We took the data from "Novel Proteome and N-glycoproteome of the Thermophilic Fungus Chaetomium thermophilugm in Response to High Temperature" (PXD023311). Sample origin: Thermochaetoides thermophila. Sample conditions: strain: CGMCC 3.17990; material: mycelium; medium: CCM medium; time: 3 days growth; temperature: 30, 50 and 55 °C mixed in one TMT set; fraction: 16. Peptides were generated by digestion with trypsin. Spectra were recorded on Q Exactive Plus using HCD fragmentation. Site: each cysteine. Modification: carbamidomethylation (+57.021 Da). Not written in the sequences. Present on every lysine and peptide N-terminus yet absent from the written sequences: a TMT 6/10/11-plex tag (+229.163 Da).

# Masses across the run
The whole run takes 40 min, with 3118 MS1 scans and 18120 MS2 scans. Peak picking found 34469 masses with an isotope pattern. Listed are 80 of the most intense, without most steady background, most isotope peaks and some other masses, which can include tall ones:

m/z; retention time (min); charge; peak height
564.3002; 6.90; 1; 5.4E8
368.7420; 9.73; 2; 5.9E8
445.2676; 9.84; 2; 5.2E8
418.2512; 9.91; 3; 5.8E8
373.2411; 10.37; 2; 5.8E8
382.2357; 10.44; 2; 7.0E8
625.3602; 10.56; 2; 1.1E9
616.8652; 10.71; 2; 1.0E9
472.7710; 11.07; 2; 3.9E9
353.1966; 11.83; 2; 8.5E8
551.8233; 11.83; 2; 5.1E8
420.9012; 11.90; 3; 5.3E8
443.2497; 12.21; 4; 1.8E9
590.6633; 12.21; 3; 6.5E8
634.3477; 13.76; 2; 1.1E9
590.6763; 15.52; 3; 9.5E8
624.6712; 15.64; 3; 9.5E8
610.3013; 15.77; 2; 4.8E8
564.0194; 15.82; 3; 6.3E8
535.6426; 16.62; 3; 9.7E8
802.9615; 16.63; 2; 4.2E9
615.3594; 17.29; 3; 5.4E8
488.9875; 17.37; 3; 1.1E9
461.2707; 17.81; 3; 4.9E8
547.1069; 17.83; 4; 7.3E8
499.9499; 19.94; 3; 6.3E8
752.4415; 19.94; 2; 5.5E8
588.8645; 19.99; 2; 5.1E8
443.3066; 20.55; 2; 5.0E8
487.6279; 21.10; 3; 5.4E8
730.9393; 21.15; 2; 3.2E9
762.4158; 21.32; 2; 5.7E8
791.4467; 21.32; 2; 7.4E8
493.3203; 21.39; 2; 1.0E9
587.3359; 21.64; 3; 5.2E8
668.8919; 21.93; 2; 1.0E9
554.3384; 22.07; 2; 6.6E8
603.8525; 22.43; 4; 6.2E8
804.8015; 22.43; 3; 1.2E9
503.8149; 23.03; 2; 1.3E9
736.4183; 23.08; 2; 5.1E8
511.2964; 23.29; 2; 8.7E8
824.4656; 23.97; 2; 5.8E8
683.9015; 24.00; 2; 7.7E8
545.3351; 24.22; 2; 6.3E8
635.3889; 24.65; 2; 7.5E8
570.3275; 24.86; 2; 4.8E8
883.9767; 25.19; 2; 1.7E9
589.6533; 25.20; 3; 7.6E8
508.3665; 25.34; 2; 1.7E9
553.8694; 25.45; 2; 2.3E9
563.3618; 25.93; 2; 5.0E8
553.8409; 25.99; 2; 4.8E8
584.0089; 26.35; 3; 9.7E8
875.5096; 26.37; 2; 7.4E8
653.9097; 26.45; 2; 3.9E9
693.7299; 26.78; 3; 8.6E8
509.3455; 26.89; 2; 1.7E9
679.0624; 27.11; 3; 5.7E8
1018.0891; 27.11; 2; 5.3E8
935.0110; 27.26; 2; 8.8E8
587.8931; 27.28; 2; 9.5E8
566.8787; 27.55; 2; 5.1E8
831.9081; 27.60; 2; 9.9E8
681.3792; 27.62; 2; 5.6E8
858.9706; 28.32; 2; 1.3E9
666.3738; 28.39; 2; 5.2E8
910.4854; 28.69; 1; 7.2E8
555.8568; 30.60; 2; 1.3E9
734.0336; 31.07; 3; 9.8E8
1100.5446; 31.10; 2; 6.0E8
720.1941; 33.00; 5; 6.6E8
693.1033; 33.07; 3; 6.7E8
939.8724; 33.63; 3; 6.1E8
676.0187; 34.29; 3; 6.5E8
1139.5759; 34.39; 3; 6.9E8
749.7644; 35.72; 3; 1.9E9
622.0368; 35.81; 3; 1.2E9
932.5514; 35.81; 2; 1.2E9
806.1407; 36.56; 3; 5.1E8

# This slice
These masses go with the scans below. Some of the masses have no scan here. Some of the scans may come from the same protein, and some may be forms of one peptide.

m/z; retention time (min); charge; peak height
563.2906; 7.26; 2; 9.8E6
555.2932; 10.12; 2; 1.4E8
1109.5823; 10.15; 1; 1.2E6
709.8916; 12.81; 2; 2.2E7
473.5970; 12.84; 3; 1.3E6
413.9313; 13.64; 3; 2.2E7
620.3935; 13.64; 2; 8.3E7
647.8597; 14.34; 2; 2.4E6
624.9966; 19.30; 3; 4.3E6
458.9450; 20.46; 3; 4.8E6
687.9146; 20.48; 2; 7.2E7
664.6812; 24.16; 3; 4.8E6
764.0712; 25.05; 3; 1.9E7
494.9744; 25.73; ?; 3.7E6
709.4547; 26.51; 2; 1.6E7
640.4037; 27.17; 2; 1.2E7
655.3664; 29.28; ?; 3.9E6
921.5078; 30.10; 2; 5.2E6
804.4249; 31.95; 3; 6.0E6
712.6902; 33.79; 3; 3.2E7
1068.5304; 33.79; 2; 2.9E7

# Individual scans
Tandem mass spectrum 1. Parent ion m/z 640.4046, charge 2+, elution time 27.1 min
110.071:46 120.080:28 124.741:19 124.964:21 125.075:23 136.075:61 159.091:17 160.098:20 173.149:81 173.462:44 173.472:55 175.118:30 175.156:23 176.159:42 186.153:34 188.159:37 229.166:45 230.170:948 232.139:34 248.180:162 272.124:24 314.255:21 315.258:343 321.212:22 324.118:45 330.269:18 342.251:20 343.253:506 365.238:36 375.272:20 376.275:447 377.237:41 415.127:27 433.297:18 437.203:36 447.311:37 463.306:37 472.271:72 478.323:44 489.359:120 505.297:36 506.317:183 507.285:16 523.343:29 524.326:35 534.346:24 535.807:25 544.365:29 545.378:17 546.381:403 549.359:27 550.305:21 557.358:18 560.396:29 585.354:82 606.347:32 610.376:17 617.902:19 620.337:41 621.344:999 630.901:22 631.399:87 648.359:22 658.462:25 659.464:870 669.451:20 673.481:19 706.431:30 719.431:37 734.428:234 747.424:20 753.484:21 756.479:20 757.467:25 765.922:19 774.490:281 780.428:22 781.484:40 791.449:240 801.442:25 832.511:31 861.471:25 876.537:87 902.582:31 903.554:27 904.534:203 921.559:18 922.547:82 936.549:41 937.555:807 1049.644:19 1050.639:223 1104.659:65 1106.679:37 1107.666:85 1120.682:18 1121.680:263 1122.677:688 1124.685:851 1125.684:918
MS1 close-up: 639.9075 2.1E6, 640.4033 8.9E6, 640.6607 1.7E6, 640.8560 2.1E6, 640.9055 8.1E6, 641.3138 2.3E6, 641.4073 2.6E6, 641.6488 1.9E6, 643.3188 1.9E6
Best match: IYDLGLK
Assignment confidence: 0.99
Source protein: Pre-mRNA-splicing factor RSE1 (CTHT_0024090, G0S5A2, Chaetomium thermophilum)
Peak annotations: 376.275 y1; 489.359 y2; 546.381 y3; 659.464 y4; 774.490 y5; 937.555 y6; 343.253 b1; 506.317 b2; 621.344 b3; 734.428 b4; 791.449 b5; 904.534 b6; 756.479 y5-H2O; 757.467 y5-NH3; 315.258 a1; 478.323 a2; 706.431 a4; 876.537 a6; 631.399 p-H2O++; 136.075 imm(Y); 230.170 whole tag
Apparently also in the isolation window: FQTLLAK/2 at m/z 639.91, with 447.311 y2; 505.297 b2; 560.396 y3; 606.347 b3; 673.481 y4; 719.431 b4; 832.511 b5; 902.582 y6; 903.554 b6

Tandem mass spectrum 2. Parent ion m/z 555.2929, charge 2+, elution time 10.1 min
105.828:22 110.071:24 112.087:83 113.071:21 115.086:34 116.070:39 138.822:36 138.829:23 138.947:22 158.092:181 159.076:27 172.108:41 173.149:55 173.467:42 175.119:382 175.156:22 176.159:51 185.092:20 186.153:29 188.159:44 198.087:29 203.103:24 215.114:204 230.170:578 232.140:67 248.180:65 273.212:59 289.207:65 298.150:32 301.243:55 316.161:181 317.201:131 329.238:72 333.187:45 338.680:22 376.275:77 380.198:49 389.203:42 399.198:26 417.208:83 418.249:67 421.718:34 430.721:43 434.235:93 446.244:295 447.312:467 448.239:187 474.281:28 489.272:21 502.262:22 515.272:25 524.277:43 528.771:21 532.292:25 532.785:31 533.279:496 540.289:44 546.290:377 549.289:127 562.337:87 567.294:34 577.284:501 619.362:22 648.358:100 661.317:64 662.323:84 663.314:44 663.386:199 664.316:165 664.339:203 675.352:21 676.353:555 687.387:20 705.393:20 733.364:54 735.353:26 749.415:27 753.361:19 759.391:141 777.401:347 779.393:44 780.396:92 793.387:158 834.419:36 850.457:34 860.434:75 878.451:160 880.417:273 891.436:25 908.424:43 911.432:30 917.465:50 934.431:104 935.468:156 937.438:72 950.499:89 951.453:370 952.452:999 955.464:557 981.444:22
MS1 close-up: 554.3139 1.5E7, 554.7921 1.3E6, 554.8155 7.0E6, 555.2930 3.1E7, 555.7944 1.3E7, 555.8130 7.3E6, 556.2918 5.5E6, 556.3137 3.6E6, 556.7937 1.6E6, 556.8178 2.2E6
Best match: SEMVTTGR
Assignment confidence: 0.99
Source protein: Uncharacterized protein (CTHT_0053670, G0SBI2, Chaetomium thermophilum)
Peak annotations: 175.119 y1; 232.140 y2; 333.187 y3; 434.235 y4; 664.339 y6; 793.387 y7; 317.201 b1; 446.244 b2; 577.284 b3; 676.353 b4; 777.401 b5; 878.451 b6; 935.468 b7; 158.092 y1-NH3; 215.114 y2-NH3; 316.161 y3-NH3; 417.208 y4-NH3; 759.391 b5-H2O; 860.434 b6-H2O; 917.465 b7-H2O; 289.207 a1; 418.249 a2; 549.289 a3; 648.358 a4; 850.457 a6; 546.290 p-H2O++; 112.087 imm(R-NH3); 230.170 whole tag

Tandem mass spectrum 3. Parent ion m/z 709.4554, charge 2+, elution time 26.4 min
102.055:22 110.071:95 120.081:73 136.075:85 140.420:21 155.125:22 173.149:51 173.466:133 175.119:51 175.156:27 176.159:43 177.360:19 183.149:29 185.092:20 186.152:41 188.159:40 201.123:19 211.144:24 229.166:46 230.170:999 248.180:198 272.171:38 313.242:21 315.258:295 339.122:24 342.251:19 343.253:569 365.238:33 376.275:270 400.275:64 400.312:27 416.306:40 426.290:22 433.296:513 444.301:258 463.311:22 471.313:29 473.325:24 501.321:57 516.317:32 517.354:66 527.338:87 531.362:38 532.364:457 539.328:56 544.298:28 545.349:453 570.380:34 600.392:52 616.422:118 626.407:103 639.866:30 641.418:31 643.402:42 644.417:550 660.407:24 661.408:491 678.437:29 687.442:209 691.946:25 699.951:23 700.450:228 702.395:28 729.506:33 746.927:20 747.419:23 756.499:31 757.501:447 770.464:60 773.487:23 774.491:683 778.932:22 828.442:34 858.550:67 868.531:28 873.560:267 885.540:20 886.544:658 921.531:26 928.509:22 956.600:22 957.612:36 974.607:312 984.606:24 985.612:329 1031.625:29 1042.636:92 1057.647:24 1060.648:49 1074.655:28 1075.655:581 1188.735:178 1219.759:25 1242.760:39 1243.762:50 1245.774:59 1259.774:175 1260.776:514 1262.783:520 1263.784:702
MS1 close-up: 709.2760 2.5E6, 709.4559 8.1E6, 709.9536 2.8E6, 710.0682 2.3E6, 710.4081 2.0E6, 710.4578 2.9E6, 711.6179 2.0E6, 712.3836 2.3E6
Best match: LTTVLEVGK
Assignment confidence: 0.99
Source protein: Putative signal recognition particle protein (CTHT_0006870, G0RYJ0, Chaetomium thermophilum)
Peak annotations: 376.275 y1; 433.296 y2; 532.364 y3; 661.408 y4; 774.491 y5; 873.560 y6; 974.607 y7; 1075.655 y8; 343.253 b1; 444.301 b2; 545.349 b3; 644.417 b4; 757.501 b5; 886.544 b6; 985.612 b7; 1042.636 b8; 643.402 y4-H2O; 956.600 y7-H2O; 1057.647 y8-H2O; 426.290 b2-H2O; 527.338 b3-H2O; 626.407 b4-H2O; 868.531 b6-H2O; 315.258 a1; 416.306 a2; 517.354 a3; 616.422 a4; 729.506 a5; 858.550 a6; 957.612 a7; 700.450 p-H2O++; 201.123 internal TV; 102.055 imm(E); 230.170 whole tag

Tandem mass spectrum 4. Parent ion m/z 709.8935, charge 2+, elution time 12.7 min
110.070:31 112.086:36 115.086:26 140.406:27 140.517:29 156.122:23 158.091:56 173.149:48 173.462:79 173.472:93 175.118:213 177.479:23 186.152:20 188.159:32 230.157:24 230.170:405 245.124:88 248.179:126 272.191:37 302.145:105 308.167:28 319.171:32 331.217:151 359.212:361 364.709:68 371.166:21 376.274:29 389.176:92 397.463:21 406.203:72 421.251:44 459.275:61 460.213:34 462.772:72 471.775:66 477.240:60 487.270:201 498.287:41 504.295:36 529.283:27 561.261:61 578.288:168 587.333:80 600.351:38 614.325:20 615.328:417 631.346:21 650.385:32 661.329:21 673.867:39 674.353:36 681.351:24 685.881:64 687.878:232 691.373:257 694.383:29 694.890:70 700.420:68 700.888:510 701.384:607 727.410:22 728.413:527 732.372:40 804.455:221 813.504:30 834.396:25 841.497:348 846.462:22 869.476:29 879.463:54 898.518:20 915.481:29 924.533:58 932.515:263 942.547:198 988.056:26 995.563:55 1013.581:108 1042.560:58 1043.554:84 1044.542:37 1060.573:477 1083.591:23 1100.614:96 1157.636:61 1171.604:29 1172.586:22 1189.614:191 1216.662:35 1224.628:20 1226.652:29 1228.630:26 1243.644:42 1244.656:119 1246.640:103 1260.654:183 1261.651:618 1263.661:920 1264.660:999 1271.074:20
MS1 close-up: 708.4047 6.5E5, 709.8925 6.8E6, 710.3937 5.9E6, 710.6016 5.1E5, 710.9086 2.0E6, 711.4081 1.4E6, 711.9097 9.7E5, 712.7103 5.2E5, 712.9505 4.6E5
Best match: EQQIITASGSR
Assignment confidence: 0.99
Source protein: Pre-mRNA-splicing factor RSE1 (CTHT_0024090, G0S5A2, Chaetomium thermophilum)
Peak annotations: 175.118 y1; 319.171 y3; 406.203 y4; 477.240 y5; 578.288 y6; 691.373 y7; 804.455 y8; 932.515 y9; 1060.573 y10; 359.212 b1; 487.270 b2; 615.328 b3; 728.413 b4; 841.497 b5; 942.547 b6; 1013.581 b7; 1100.614 b8; 1157.636 b9; 1244.656 b10; 158.091 y1-NH3; 245.124 y2-NH3; 302.145 y3-NH3; 389.176 y4-NH3; 460.213 y5-NH3; 561.261 y6-NH3; 915.481 y9-NH3; 1042.560 y10-H2O; 1043.554 y10-NH3; 924.533 b6-H2O; 995.563 b7-H2O; 1083.591 b8-NH3; 1226.652 b10-H2O; 331.217 a1; 459.275 a2; 587.333 a3; 700.420 a4; 813.504 a5; 700.888 p-H2O++; 701.384 p-NH3++; 112.086 imm(R-NH3); 230.170 whole tag

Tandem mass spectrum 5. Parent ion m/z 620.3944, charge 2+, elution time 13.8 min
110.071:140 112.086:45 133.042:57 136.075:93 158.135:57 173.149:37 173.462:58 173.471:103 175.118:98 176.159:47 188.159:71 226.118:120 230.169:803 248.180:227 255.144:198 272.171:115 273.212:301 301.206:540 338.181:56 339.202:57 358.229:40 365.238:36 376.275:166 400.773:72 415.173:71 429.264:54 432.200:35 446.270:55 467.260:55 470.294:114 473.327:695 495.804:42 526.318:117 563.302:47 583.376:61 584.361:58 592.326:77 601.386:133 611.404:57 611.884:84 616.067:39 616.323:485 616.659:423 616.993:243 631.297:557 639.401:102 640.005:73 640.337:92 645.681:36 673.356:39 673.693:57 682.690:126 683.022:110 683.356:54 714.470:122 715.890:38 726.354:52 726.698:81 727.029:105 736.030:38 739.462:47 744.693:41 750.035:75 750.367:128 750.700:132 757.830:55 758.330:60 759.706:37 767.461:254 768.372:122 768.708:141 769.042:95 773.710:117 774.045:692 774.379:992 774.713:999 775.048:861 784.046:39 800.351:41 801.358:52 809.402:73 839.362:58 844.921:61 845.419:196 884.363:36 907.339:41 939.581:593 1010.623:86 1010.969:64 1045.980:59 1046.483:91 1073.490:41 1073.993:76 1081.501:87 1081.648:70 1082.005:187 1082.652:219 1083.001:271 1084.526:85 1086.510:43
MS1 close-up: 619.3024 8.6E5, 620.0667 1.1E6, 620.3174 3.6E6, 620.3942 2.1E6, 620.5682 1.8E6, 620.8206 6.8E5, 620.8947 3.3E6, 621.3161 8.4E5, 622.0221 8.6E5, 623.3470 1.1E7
Best match: APQIQPK
Assignment confidence: 0.98
Source protein: Uncharacterized protein (CTHT_0053670, G0SBI2, Chaetomium thermophilum)
Peak annotations: 376.275 y1; 473.327 y2; 601.386 y3; 714.470 y4; 939.581 y6; 470.294 y6++; 301.206 b1; 526.318 b3; 639.401 b4; 767.461 b5; 583.376 y3-H2O; 584.361 y3-NH3; 273.212 a1; 611.404 a4; 739.462 a5; 611.884 p-NH3++; 339.202 internal PQI; 467.260 internal PQIQ; 230.169 whole tag

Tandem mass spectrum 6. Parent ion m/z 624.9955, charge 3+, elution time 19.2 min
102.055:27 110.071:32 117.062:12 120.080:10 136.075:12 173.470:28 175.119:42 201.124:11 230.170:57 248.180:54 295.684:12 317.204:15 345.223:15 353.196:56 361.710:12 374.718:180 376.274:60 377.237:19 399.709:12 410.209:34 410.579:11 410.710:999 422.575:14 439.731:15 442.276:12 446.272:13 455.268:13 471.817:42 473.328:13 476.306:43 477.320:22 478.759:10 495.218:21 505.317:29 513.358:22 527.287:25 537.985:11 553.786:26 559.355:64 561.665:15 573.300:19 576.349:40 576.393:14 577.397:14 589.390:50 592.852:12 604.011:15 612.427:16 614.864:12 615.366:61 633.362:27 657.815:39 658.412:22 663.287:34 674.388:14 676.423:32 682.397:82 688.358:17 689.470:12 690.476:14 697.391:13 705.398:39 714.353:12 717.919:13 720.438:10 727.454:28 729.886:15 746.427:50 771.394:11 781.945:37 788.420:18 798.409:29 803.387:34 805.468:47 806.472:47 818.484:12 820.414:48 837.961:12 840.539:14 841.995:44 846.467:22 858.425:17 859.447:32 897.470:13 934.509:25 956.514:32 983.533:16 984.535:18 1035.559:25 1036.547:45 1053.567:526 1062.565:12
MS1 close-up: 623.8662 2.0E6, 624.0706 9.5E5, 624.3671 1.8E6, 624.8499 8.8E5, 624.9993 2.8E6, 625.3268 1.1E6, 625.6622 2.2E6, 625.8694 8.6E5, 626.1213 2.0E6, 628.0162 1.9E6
Best match: FGRDDPPANDILSAR
Assignment confidence: 0.99
Source protein: Zn(2)-C6 fungal-type domain-containing protein (CTHT_0050850, G0SD53, Chaetomium thermophilum)
Peak annotations: 175.119 y1; 446.272 y4; 559.355 y5; 674.388 y6; 788.420 y7; 956.514 y9; 478.759 y9++; 1053.567 y10; 527.287 y10++; 377.237 b1; 295.684 b3++; 353.196 b4++; 820.414 b5; 410.710 b5++; 657.815 b10++; 714.353 b11++; 771.394 y7-NH3; 1035.559 y10-H2O; 1036.547 y10-NH3; 688.358 b4-NH3; 803.387 b5-NH3; 201.124 internal LS; 495.218 internal PPAND; 120.080 imm(F); 230.170 whole tag

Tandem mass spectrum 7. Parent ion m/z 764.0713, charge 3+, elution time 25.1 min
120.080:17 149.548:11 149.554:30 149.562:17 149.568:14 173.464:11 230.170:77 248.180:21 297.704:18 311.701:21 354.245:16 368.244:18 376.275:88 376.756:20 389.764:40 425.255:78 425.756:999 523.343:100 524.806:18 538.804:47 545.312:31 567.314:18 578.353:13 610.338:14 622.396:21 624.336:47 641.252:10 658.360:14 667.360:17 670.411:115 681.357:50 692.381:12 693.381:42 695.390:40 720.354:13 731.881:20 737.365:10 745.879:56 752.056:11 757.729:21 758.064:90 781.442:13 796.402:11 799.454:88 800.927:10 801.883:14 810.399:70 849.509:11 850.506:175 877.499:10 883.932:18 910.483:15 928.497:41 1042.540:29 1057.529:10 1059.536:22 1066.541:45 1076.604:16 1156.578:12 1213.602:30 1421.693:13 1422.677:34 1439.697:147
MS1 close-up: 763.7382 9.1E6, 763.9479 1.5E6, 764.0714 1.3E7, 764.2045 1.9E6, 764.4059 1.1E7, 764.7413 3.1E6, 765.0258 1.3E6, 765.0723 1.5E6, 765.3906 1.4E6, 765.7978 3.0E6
Best match: no peptide assigned

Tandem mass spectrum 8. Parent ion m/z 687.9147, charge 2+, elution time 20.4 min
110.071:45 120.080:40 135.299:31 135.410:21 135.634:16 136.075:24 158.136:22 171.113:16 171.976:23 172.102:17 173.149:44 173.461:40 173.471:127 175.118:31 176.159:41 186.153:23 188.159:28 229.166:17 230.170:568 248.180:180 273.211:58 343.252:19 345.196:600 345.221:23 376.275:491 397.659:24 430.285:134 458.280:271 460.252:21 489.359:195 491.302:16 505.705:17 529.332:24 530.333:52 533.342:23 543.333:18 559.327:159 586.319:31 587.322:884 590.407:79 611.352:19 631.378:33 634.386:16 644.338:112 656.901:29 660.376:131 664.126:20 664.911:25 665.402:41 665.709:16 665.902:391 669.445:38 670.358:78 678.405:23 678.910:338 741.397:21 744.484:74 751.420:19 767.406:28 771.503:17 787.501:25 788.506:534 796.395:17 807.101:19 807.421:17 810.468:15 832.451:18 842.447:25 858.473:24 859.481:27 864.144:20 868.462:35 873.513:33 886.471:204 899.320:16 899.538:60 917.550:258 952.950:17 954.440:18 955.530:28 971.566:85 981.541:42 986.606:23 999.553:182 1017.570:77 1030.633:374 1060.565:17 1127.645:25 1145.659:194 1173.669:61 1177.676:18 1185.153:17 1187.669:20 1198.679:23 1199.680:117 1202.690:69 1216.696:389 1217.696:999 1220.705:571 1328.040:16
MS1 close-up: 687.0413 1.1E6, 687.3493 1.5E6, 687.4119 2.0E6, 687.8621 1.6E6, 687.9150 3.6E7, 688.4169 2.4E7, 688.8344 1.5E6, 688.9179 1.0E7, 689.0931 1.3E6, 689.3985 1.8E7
Best match: DLETPTLK
Assignment confidence: 0.99
Source protein: Uncharacterized protein (CTHT_0053670, G0SBI2, Chaetomium thermophilum)
Peak annotations: 376.275 y1; 489.359 y2; 590.407 y3; 788.506 y5; 917.550 y6; 1030.633 y7; 345.196 b1; 458.280 b2; 587.322 b3; 886.471 b6; 999.553 b7; 669.445 y4-H2O; 899.538 y6-H2O; 670.358 b4-H2O; 767.406 b5-H2O; 868.462 b6-H2O; 981.541 b7-H2O; 430.285 a2; 559.327 a3; 858.473 a6; 678.910 p-H2O++; 230.170 whole tag

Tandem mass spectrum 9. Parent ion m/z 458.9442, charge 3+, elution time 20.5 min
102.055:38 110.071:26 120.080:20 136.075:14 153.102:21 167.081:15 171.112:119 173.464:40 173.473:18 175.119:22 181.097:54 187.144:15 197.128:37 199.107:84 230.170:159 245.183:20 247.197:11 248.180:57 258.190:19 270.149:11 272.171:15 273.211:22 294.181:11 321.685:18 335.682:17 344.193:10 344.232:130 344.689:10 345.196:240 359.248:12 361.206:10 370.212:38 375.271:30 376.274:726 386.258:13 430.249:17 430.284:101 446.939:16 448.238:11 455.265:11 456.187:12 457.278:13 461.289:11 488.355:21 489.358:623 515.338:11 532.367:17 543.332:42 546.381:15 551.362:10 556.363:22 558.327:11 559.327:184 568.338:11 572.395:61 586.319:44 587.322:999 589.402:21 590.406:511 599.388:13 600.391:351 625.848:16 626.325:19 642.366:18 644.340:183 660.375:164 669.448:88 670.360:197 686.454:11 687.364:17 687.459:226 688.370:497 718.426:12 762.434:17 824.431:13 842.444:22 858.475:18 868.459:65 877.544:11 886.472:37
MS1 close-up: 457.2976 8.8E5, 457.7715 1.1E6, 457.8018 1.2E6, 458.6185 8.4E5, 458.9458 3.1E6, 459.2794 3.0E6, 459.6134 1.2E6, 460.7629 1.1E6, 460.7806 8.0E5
Same neutral mass as scan 8, at another charge and at about the same time. Shared peaks include that scan's b1, b3, b6, y1, y2 and y3.
Best match: DLETPTLK
Assignment confidence: 0.99
Source protein: Uncharacterized protein (CTHT_0053670, G0SBI2, Chaetomium thermophilum)
Peak annotations: 376.274 y1; 489.358 y2; 245.183 y2++; 590.406 y3; 687.459 y4; 344.232 y4++; 345.196 b1; 587.322 b3; 688.370 b4; 886.472 b6; 359.248 y1-NH3; 572.395 y3-H2O; 669.448 y4-H2O; 670.360 b4-H2O; 868.459 b6-H2O; 430.284 a2; 559.327 a3; 660.375 a4; 858.475 a6; 171.112 internal TP-CO; 181.097 internal TP-H2O; 199.107 internal TP; 102.055 imm(E); 230.170 whole tag

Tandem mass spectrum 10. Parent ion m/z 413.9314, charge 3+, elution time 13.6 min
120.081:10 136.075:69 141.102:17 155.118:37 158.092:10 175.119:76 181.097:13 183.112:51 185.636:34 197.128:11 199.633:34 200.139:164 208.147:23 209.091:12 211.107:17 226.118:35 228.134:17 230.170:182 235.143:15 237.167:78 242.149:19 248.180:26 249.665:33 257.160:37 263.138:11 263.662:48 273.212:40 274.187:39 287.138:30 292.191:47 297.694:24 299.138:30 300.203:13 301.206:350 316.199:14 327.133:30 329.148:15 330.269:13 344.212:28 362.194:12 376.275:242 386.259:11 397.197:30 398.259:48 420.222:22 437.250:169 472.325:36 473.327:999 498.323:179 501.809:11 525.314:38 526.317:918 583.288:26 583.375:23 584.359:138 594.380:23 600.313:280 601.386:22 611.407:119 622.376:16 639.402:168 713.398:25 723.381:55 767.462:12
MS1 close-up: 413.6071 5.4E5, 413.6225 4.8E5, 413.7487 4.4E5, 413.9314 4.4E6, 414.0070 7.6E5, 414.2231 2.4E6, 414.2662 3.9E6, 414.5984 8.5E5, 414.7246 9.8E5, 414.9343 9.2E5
Same neutral mass as scan 5, at another charge and at about the same time. The peaks in common include scan 5's b1, b3, b4, b5, y1, y2 and y3.
Best match: APQIQPK
Assignment confidence: 0.99
Source protein: Uncharacterized protein (CTHT_0053670, G0SBI2, Chaetomium thermophilum)
Peak annotations: 376.275 y1; 473.327 y2; 237.167 y2++; 601.386 y3; 301.206 b1; 398.259 b2; 526.317 b3; 639.402 b4; 767.462 b5; 583.375 y3-H2O; 584.359 y3-NH3; 622.376 b4-NH3; 273.212 a1; 498.323 a3; 611.407 a4; 226.118 internal PQ; 242.149 internal QI; 230.170 whole tag

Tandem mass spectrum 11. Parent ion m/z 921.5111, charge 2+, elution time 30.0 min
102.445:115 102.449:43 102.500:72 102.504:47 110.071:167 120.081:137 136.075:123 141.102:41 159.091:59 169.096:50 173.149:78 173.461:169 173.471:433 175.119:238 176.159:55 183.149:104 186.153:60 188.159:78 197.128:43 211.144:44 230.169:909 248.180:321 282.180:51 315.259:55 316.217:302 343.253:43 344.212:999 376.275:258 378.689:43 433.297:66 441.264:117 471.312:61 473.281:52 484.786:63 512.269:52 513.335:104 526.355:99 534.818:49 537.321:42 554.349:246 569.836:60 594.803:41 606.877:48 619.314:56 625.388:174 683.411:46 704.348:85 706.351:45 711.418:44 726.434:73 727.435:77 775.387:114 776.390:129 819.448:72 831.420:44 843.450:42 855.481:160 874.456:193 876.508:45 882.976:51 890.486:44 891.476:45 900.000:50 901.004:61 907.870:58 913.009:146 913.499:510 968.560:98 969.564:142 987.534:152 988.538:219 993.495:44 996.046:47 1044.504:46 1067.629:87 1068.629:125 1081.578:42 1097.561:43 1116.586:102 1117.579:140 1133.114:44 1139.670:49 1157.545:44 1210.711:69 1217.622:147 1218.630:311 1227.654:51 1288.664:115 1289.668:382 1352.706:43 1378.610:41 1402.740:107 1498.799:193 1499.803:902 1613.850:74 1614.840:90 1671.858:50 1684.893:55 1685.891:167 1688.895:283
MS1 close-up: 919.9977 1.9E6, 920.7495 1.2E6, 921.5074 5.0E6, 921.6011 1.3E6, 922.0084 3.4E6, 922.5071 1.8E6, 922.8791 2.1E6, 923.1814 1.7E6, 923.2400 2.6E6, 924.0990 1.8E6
Best match: NPLATEIVAACANLR
Assignment confidence: 0.99
Source protein: Putative signal recognition particle protein (CTHT_0006870, G0RYJ0, Chaetomium thermophilum)
Peak annotations: 175.119 y1; 473.281 y4; 704.348 y6; 775.387 y7; 874.456 y8; 987.534 y9; 1116.586 y10; 1217.622 y11; 1288.664 y12; 1498.799 y14; 344.212 b1; 441.264 b2; 554.349 b3; 625.388 b4; 726.434 b5; 855.481 b6; 968.560 b7; 1067.629 b8; 537.321 b3-NH3; 1352.706 b11-NH3; 316.217 a1; 526.355 a3; 282.180 internal PLA; 512.269 internal PLATE; 230.169 whole tag

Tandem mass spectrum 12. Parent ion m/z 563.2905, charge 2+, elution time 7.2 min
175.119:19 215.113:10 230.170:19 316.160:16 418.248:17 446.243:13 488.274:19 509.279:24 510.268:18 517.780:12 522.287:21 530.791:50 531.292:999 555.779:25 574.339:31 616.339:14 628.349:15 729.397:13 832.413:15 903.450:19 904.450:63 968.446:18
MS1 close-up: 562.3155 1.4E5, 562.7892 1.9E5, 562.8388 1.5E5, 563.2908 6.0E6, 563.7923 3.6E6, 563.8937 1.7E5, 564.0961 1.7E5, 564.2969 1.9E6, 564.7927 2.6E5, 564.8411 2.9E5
Best match: SEM(+15.99)VTTGR
Assignment confidence: 0.90
Source protein: Uncharacterized protein (CTHT_0053670, G0SBI2, Chaetomium thermophilum)
Peak annotations: 175.119 y1; 446.243 b2; 215.113 y2-NH3; 316.160 y3-NH3; 616.339 y6-CH4SO; 628.349 b4-CH4SO; 729.397 b5-CH4SO; 418.248 a2; 531.292 p-CH4SO++; 230.170 whole tag

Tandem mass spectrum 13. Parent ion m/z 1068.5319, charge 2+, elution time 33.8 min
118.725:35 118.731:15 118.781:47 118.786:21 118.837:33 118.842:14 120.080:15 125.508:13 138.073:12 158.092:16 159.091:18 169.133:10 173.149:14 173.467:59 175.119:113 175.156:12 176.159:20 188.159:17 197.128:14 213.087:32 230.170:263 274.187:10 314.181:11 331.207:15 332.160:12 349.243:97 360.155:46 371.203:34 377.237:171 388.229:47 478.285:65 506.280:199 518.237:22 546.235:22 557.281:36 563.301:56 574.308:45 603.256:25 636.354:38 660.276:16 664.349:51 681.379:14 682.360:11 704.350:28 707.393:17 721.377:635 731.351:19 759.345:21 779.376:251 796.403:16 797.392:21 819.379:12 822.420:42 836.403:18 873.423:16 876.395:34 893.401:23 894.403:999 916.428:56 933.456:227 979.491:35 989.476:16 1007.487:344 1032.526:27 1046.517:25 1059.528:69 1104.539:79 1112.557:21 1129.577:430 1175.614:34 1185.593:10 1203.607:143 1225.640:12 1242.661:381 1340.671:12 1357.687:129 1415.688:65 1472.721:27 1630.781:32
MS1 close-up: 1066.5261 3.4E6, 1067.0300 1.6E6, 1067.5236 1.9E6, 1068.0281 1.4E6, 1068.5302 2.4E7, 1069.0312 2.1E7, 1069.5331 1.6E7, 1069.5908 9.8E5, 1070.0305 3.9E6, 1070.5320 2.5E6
Best match: FEGTDDIPVPDFWGGVR
Assignment confidence: 0.99
Source protein: pyridoxal 5'-phosphate synthase (CTHT_0032540, G0S578, Chaetomium thermophilum)
Peak annotations: 175.119 y1; 274.187 y2; 331.207 y3; 388.229 y4; 574.308 y5; 721.377 y6; 836.403 y7; 933.456 y8; 1032.526 y9; 1129.577 y10; 1242.661 y11; 1357.687 y12; 1472.721 y13; 1630.781 y15; 377.237 b1; 506.280 b2; 563.301 b3; 664.349 b4; 779.376 b5; 894.403 b6; 1007.487 b7; 1104.539 b8; 1203.607 b9; 1415.688 b11; 158.092 y1-NH3; 314.181 y3-NH3; 371.203 y4-NH3; 557.281 y5-NH3; 704.350 y6-NH3; 819.379 y7-NH3; 916.428 y8-NH3; 1112.557 y10-NH3; 1225.640 y11-NH3; 1340.671 y12-NH3; 876.395 b6-H2O; 989.476 b7-H2O; 1185.593 b9-H2O; 349.243 a1; 478.285 a2; 636.354 a4; 979.491 a7; 1175.614 a9; 1059.528 p-H2O++; 169.133 internal PV-CO; 197.128 internal PV; 213.087 internal PD; 360.155 internal PDF; 546.235 internal PDFW; 603.256 internal PDFWG; 660.276 internal PDFWGG; 120.080 imm(F); 159.091 imm(W); 230.170 whole tag

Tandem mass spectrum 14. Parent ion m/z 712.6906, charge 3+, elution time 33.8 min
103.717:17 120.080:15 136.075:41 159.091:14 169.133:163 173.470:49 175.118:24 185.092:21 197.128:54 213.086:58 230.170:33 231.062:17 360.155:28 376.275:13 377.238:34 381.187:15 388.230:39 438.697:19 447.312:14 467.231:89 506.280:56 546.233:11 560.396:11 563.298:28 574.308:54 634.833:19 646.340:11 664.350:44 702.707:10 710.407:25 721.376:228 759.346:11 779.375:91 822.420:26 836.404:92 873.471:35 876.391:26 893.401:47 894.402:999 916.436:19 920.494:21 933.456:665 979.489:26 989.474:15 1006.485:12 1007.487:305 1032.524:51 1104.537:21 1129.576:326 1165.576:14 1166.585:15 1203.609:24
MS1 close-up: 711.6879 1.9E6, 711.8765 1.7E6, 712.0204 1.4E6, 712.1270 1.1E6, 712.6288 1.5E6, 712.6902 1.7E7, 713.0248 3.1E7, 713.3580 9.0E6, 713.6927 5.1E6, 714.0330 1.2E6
The same neutral mass as scan 13, in a different charge state and at about the same time. The peaks in common include that scan's y1, y4, y5, y6, y7, y8, y9 and y10.
Best match: FEGTDDIPVPDFWGGVR
Assignment confidence: 0.99
Source protein: pyridoxal 5'-phosphate synthase (CTHT_0032540, G0S578, Chaetomium thermophilum)
Peak annotations: 175.118 y1; 388.230 y4; 574.308 y5; 721.376 y6; 836.404 y7; 933.456 y8; 467.231 y8++; 1032.524 y9; 1129.576 y10; 377.238 b1; 506.280 b2; 563.298 b3; 664.350 b4; 779.375 b5; 894.402 b6; 1007.487 b7; 1104.537 b8; 1203.609 b9; 916.436 y8-NH3; 646.340 b4-H2O; 876.391 b6-H2O; 989.474 b7-H2O; 979.489 a7; 169.133 internal PV-CO; 185.092 internal PD-CO; 197.128 internal PV; 213.086 internal PD; 231.062 internal DD; 360.155 internal PDF; 546.233 internal PDFW; 120.080 imm(F); 159.091 imm(W); 230.170 whole tag

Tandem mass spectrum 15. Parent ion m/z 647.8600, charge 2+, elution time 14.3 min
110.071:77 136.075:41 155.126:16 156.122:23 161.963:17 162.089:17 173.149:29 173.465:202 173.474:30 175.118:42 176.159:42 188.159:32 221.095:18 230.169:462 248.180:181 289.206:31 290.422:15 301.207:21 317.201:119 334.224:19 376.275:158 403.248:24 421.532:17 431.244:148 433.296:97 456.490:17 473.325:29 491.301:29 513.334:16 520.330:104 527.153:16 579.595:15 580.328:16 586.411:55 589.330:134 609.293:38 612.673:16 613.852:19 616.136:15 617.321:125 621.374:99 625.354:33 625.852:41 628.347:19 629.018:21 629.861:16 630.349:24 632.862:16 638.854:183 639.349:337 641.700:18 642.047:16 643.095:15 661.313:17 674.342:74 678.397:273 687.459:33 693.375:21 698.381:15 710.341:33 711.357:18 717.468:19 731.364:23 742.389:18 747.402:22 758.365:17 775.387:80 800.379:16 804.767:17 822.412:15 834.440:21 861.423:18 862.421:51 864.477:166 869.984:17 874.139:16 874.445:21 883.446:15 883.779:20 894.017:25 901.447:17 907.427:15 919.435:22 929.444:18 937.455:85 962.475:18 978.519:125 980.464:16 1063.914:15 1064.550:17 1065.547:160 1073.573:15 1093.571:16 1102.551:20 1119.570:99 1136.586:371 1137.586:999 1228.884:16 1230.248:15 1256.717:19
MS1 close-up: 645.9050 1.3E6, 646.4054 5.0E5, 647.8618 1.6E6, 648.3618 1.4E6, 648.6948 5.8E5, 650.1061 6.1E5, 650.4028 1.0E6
Best match: SNWGTSGK
Assignment confidence: 0.99
Source protein: pyridoxal 5'-phosphate synthase (CTHT_0032540, G0S578, Chaetomium thermophilum)
Peak annotations: 376.275 y1; 433.296 y2; 520.330 y3; 621.374 y4; 678.397 y5; 864.477 y6; 978.519 y7; 317.201 b1; 431.244 b2; 617.321 b3; 674.342 b4; 775.387 b5; 862.421 b6; 919.435 b7; 758.365 b5-NH3; 289.206 a1; 403.248 a2; 589.330 a3; 747.402 a5; 638.854 p-H2O++; 639.349 p-NH3++; 230.169 whole tag

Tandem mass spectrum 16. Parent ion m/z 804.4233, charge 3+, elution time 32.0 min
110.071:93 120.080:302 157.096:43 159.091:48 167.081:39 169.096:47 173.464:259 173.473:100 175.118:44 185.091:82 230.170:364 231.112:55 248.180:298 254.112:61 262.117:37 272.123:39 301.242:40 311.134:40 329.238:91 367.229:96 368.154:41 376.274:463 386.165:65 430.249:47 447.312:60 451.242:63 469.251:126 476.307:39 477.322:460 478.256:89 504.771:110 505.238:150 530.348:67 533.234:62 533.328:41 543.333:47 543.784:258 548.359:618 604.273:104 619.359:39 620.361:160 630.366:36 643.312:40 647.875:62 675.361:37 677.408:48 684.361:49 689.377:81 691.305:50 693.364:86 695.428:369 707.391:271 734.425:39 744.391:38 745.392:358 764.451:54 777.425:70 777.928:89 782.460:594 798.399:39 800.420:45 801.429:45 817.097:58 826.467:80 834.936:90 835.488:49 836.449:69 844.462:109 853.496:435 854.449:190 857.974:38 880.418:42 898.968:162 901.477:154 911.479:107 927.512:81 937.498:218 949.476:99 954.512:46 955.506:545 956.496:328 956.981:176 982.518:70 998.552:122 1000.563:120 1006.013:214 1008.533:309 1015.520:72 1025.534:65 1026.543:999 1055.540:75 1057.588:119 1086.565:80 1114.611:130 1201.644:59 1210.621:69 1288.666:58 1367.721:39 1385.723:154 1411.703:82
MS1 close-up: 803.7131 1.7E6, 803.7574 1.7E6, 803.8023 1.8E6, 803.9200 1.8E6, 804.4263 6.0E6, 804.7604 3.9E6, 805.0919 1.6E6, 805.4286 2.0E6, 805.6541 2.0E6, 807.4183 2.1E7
Best match: VFGSSFTAPSSGGFASFATK
Assignment confidence: 0.99
Source protein: Nucleoporin NUP159 (NUP159, G0SBS8, Chaetomium thermophilum)
Peak annotations: 376.274 y1; 477.322 y2; 548.359 y3; 695.428 y4; 782.460 y5; 853.496 y6; 1000.563 y7; 1057.588 y8; 1114.611 y9; 1201.644 y10; 1288.666 y11; 1385.723 y12; 693.364 y12++; 329.238 b1; 476.307 b2; 533.328 b3; 620.361 b4; 707.391 b5; 955.506 b7; 1026.543 b8; 1210.621 b10; 1411.703 b13; 530.348 y3-H2O; 764.451 y5-H2O; 835.488 y6-H2O; 1367.721 y12-H2O; 684.361 y12-H2O++; 689.377 b5-H2O; 836.449 b6-H2O; 937.498 b7-H2O; 1008.533 b8-H2O; 301.242 a1; 927.512 a7; 998.552 a8; 157.096 internal PS-CO; 167.081 internal PS-H2O; 169.096 internal AP; 185.091 internal PS; 254.112 internal PSS-H2O; 262.117 internal GGF; 272.123 internal PSS; 386.165 internal PSSGG; 533.234 internal PSSGGF; 120.080 imm(F); 230.170 whole tag

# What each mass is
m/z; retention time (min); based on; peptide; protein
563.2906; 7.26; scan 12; SEM(+15.99)VTTGR; Uncharacterized protein (G0SBI2)
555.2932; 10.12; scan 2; SEMVTTGR; Uncharacterized protein (G0SBI2)
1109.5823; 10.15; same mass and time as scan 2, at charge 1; SEMVTTGR; Uncharacterized protein (G0SBI2)
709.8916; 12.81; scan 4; EQQIITASGSR; Pre-mRNA-splicing factor RSE1 (G0S5A2)
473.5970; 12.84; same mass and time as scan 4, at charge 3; EQQIITASGSR; Pre-mRNA-splicing factor RSE1 (G0S5A2)
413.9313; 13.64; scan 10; APQIQPK; Uncharacterized protein (G0SBI2)
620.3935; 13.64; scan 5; APQIQPK; Uncharacterized protein (G0SBI2)
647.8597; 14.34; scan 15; SNWGTSGK; pyridoxal 5'-phosphate synthase (G0S578)
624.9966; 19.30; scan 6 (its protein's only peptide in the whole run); FGRDDPPANDILSAR; Zn(2)-C6 fungal-type domain-containing protein (G0SD53) (rests on one peptide)
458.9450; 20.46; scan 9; DLETPTLK; Uncharacterized protein (G0SBI2)
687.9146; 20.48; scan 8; DLETPTLK; Uncharacterized protein (G0SBI2)
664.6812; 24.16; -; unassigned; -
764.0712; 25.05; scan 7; unassigned; -
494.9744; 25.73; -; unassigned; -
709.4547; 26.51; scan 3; LTTVLEVGK; Putative signal recognition particle protein (G0RYJ0)
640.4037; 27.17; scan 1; IYDLGLK; Pre-mRNA-splicing factor RSE1 (G0S5A2)
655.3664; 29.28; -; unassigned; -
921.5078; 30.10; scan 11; NPLATEIVAACANLR; Putative signal recognition particle protein (G0RYJ0)
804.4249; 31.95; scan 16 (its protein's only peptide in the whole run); VFGSSFTAPSSGGFASFATK; NUP159 (rests on one peptide)
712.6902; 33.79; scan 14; FEGTDDIPVPDFWGGVR; pyridoxal 5'-phosphate synthase (G0S578)
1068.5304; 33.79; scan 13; FEGTDDIPVPDFWGGVR; pyridoxal 5'-phosphate synthase (G0S578)

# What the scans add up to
- Scans 1 and 4: 2 peptides of Pre-mRNA-splicing factor RSE1 (CTHT_0024090, G0S5A2, Chaetomium thermophilum). These scans cover residues 34-44 and 965-971 of its 1213 residues.
- Scans 2, 5, 8, 9, 10 and 12: 3 peptides of Uncharacterized protein (CTHT_0053670, G0SBI2, Chaetomium thermophilum). These scans cover residues 21-43 of its 165 residues.
- Scans 3 and 11: 2 peptides of Putative signal recognition particle protein (CTHT_0006870, G0RYJ0, Chaetomium thermophilum). These scans cover residues 112-135 of its 296 residues.
- Scans 13, 14 and 15: 2 peptides of pyridoxal 5'-phosphate synthase (CTHT_0032540, G0S578, Chaetomium thermophilum). These scans cover residues 109-116 and 211-227 of its 268 residues.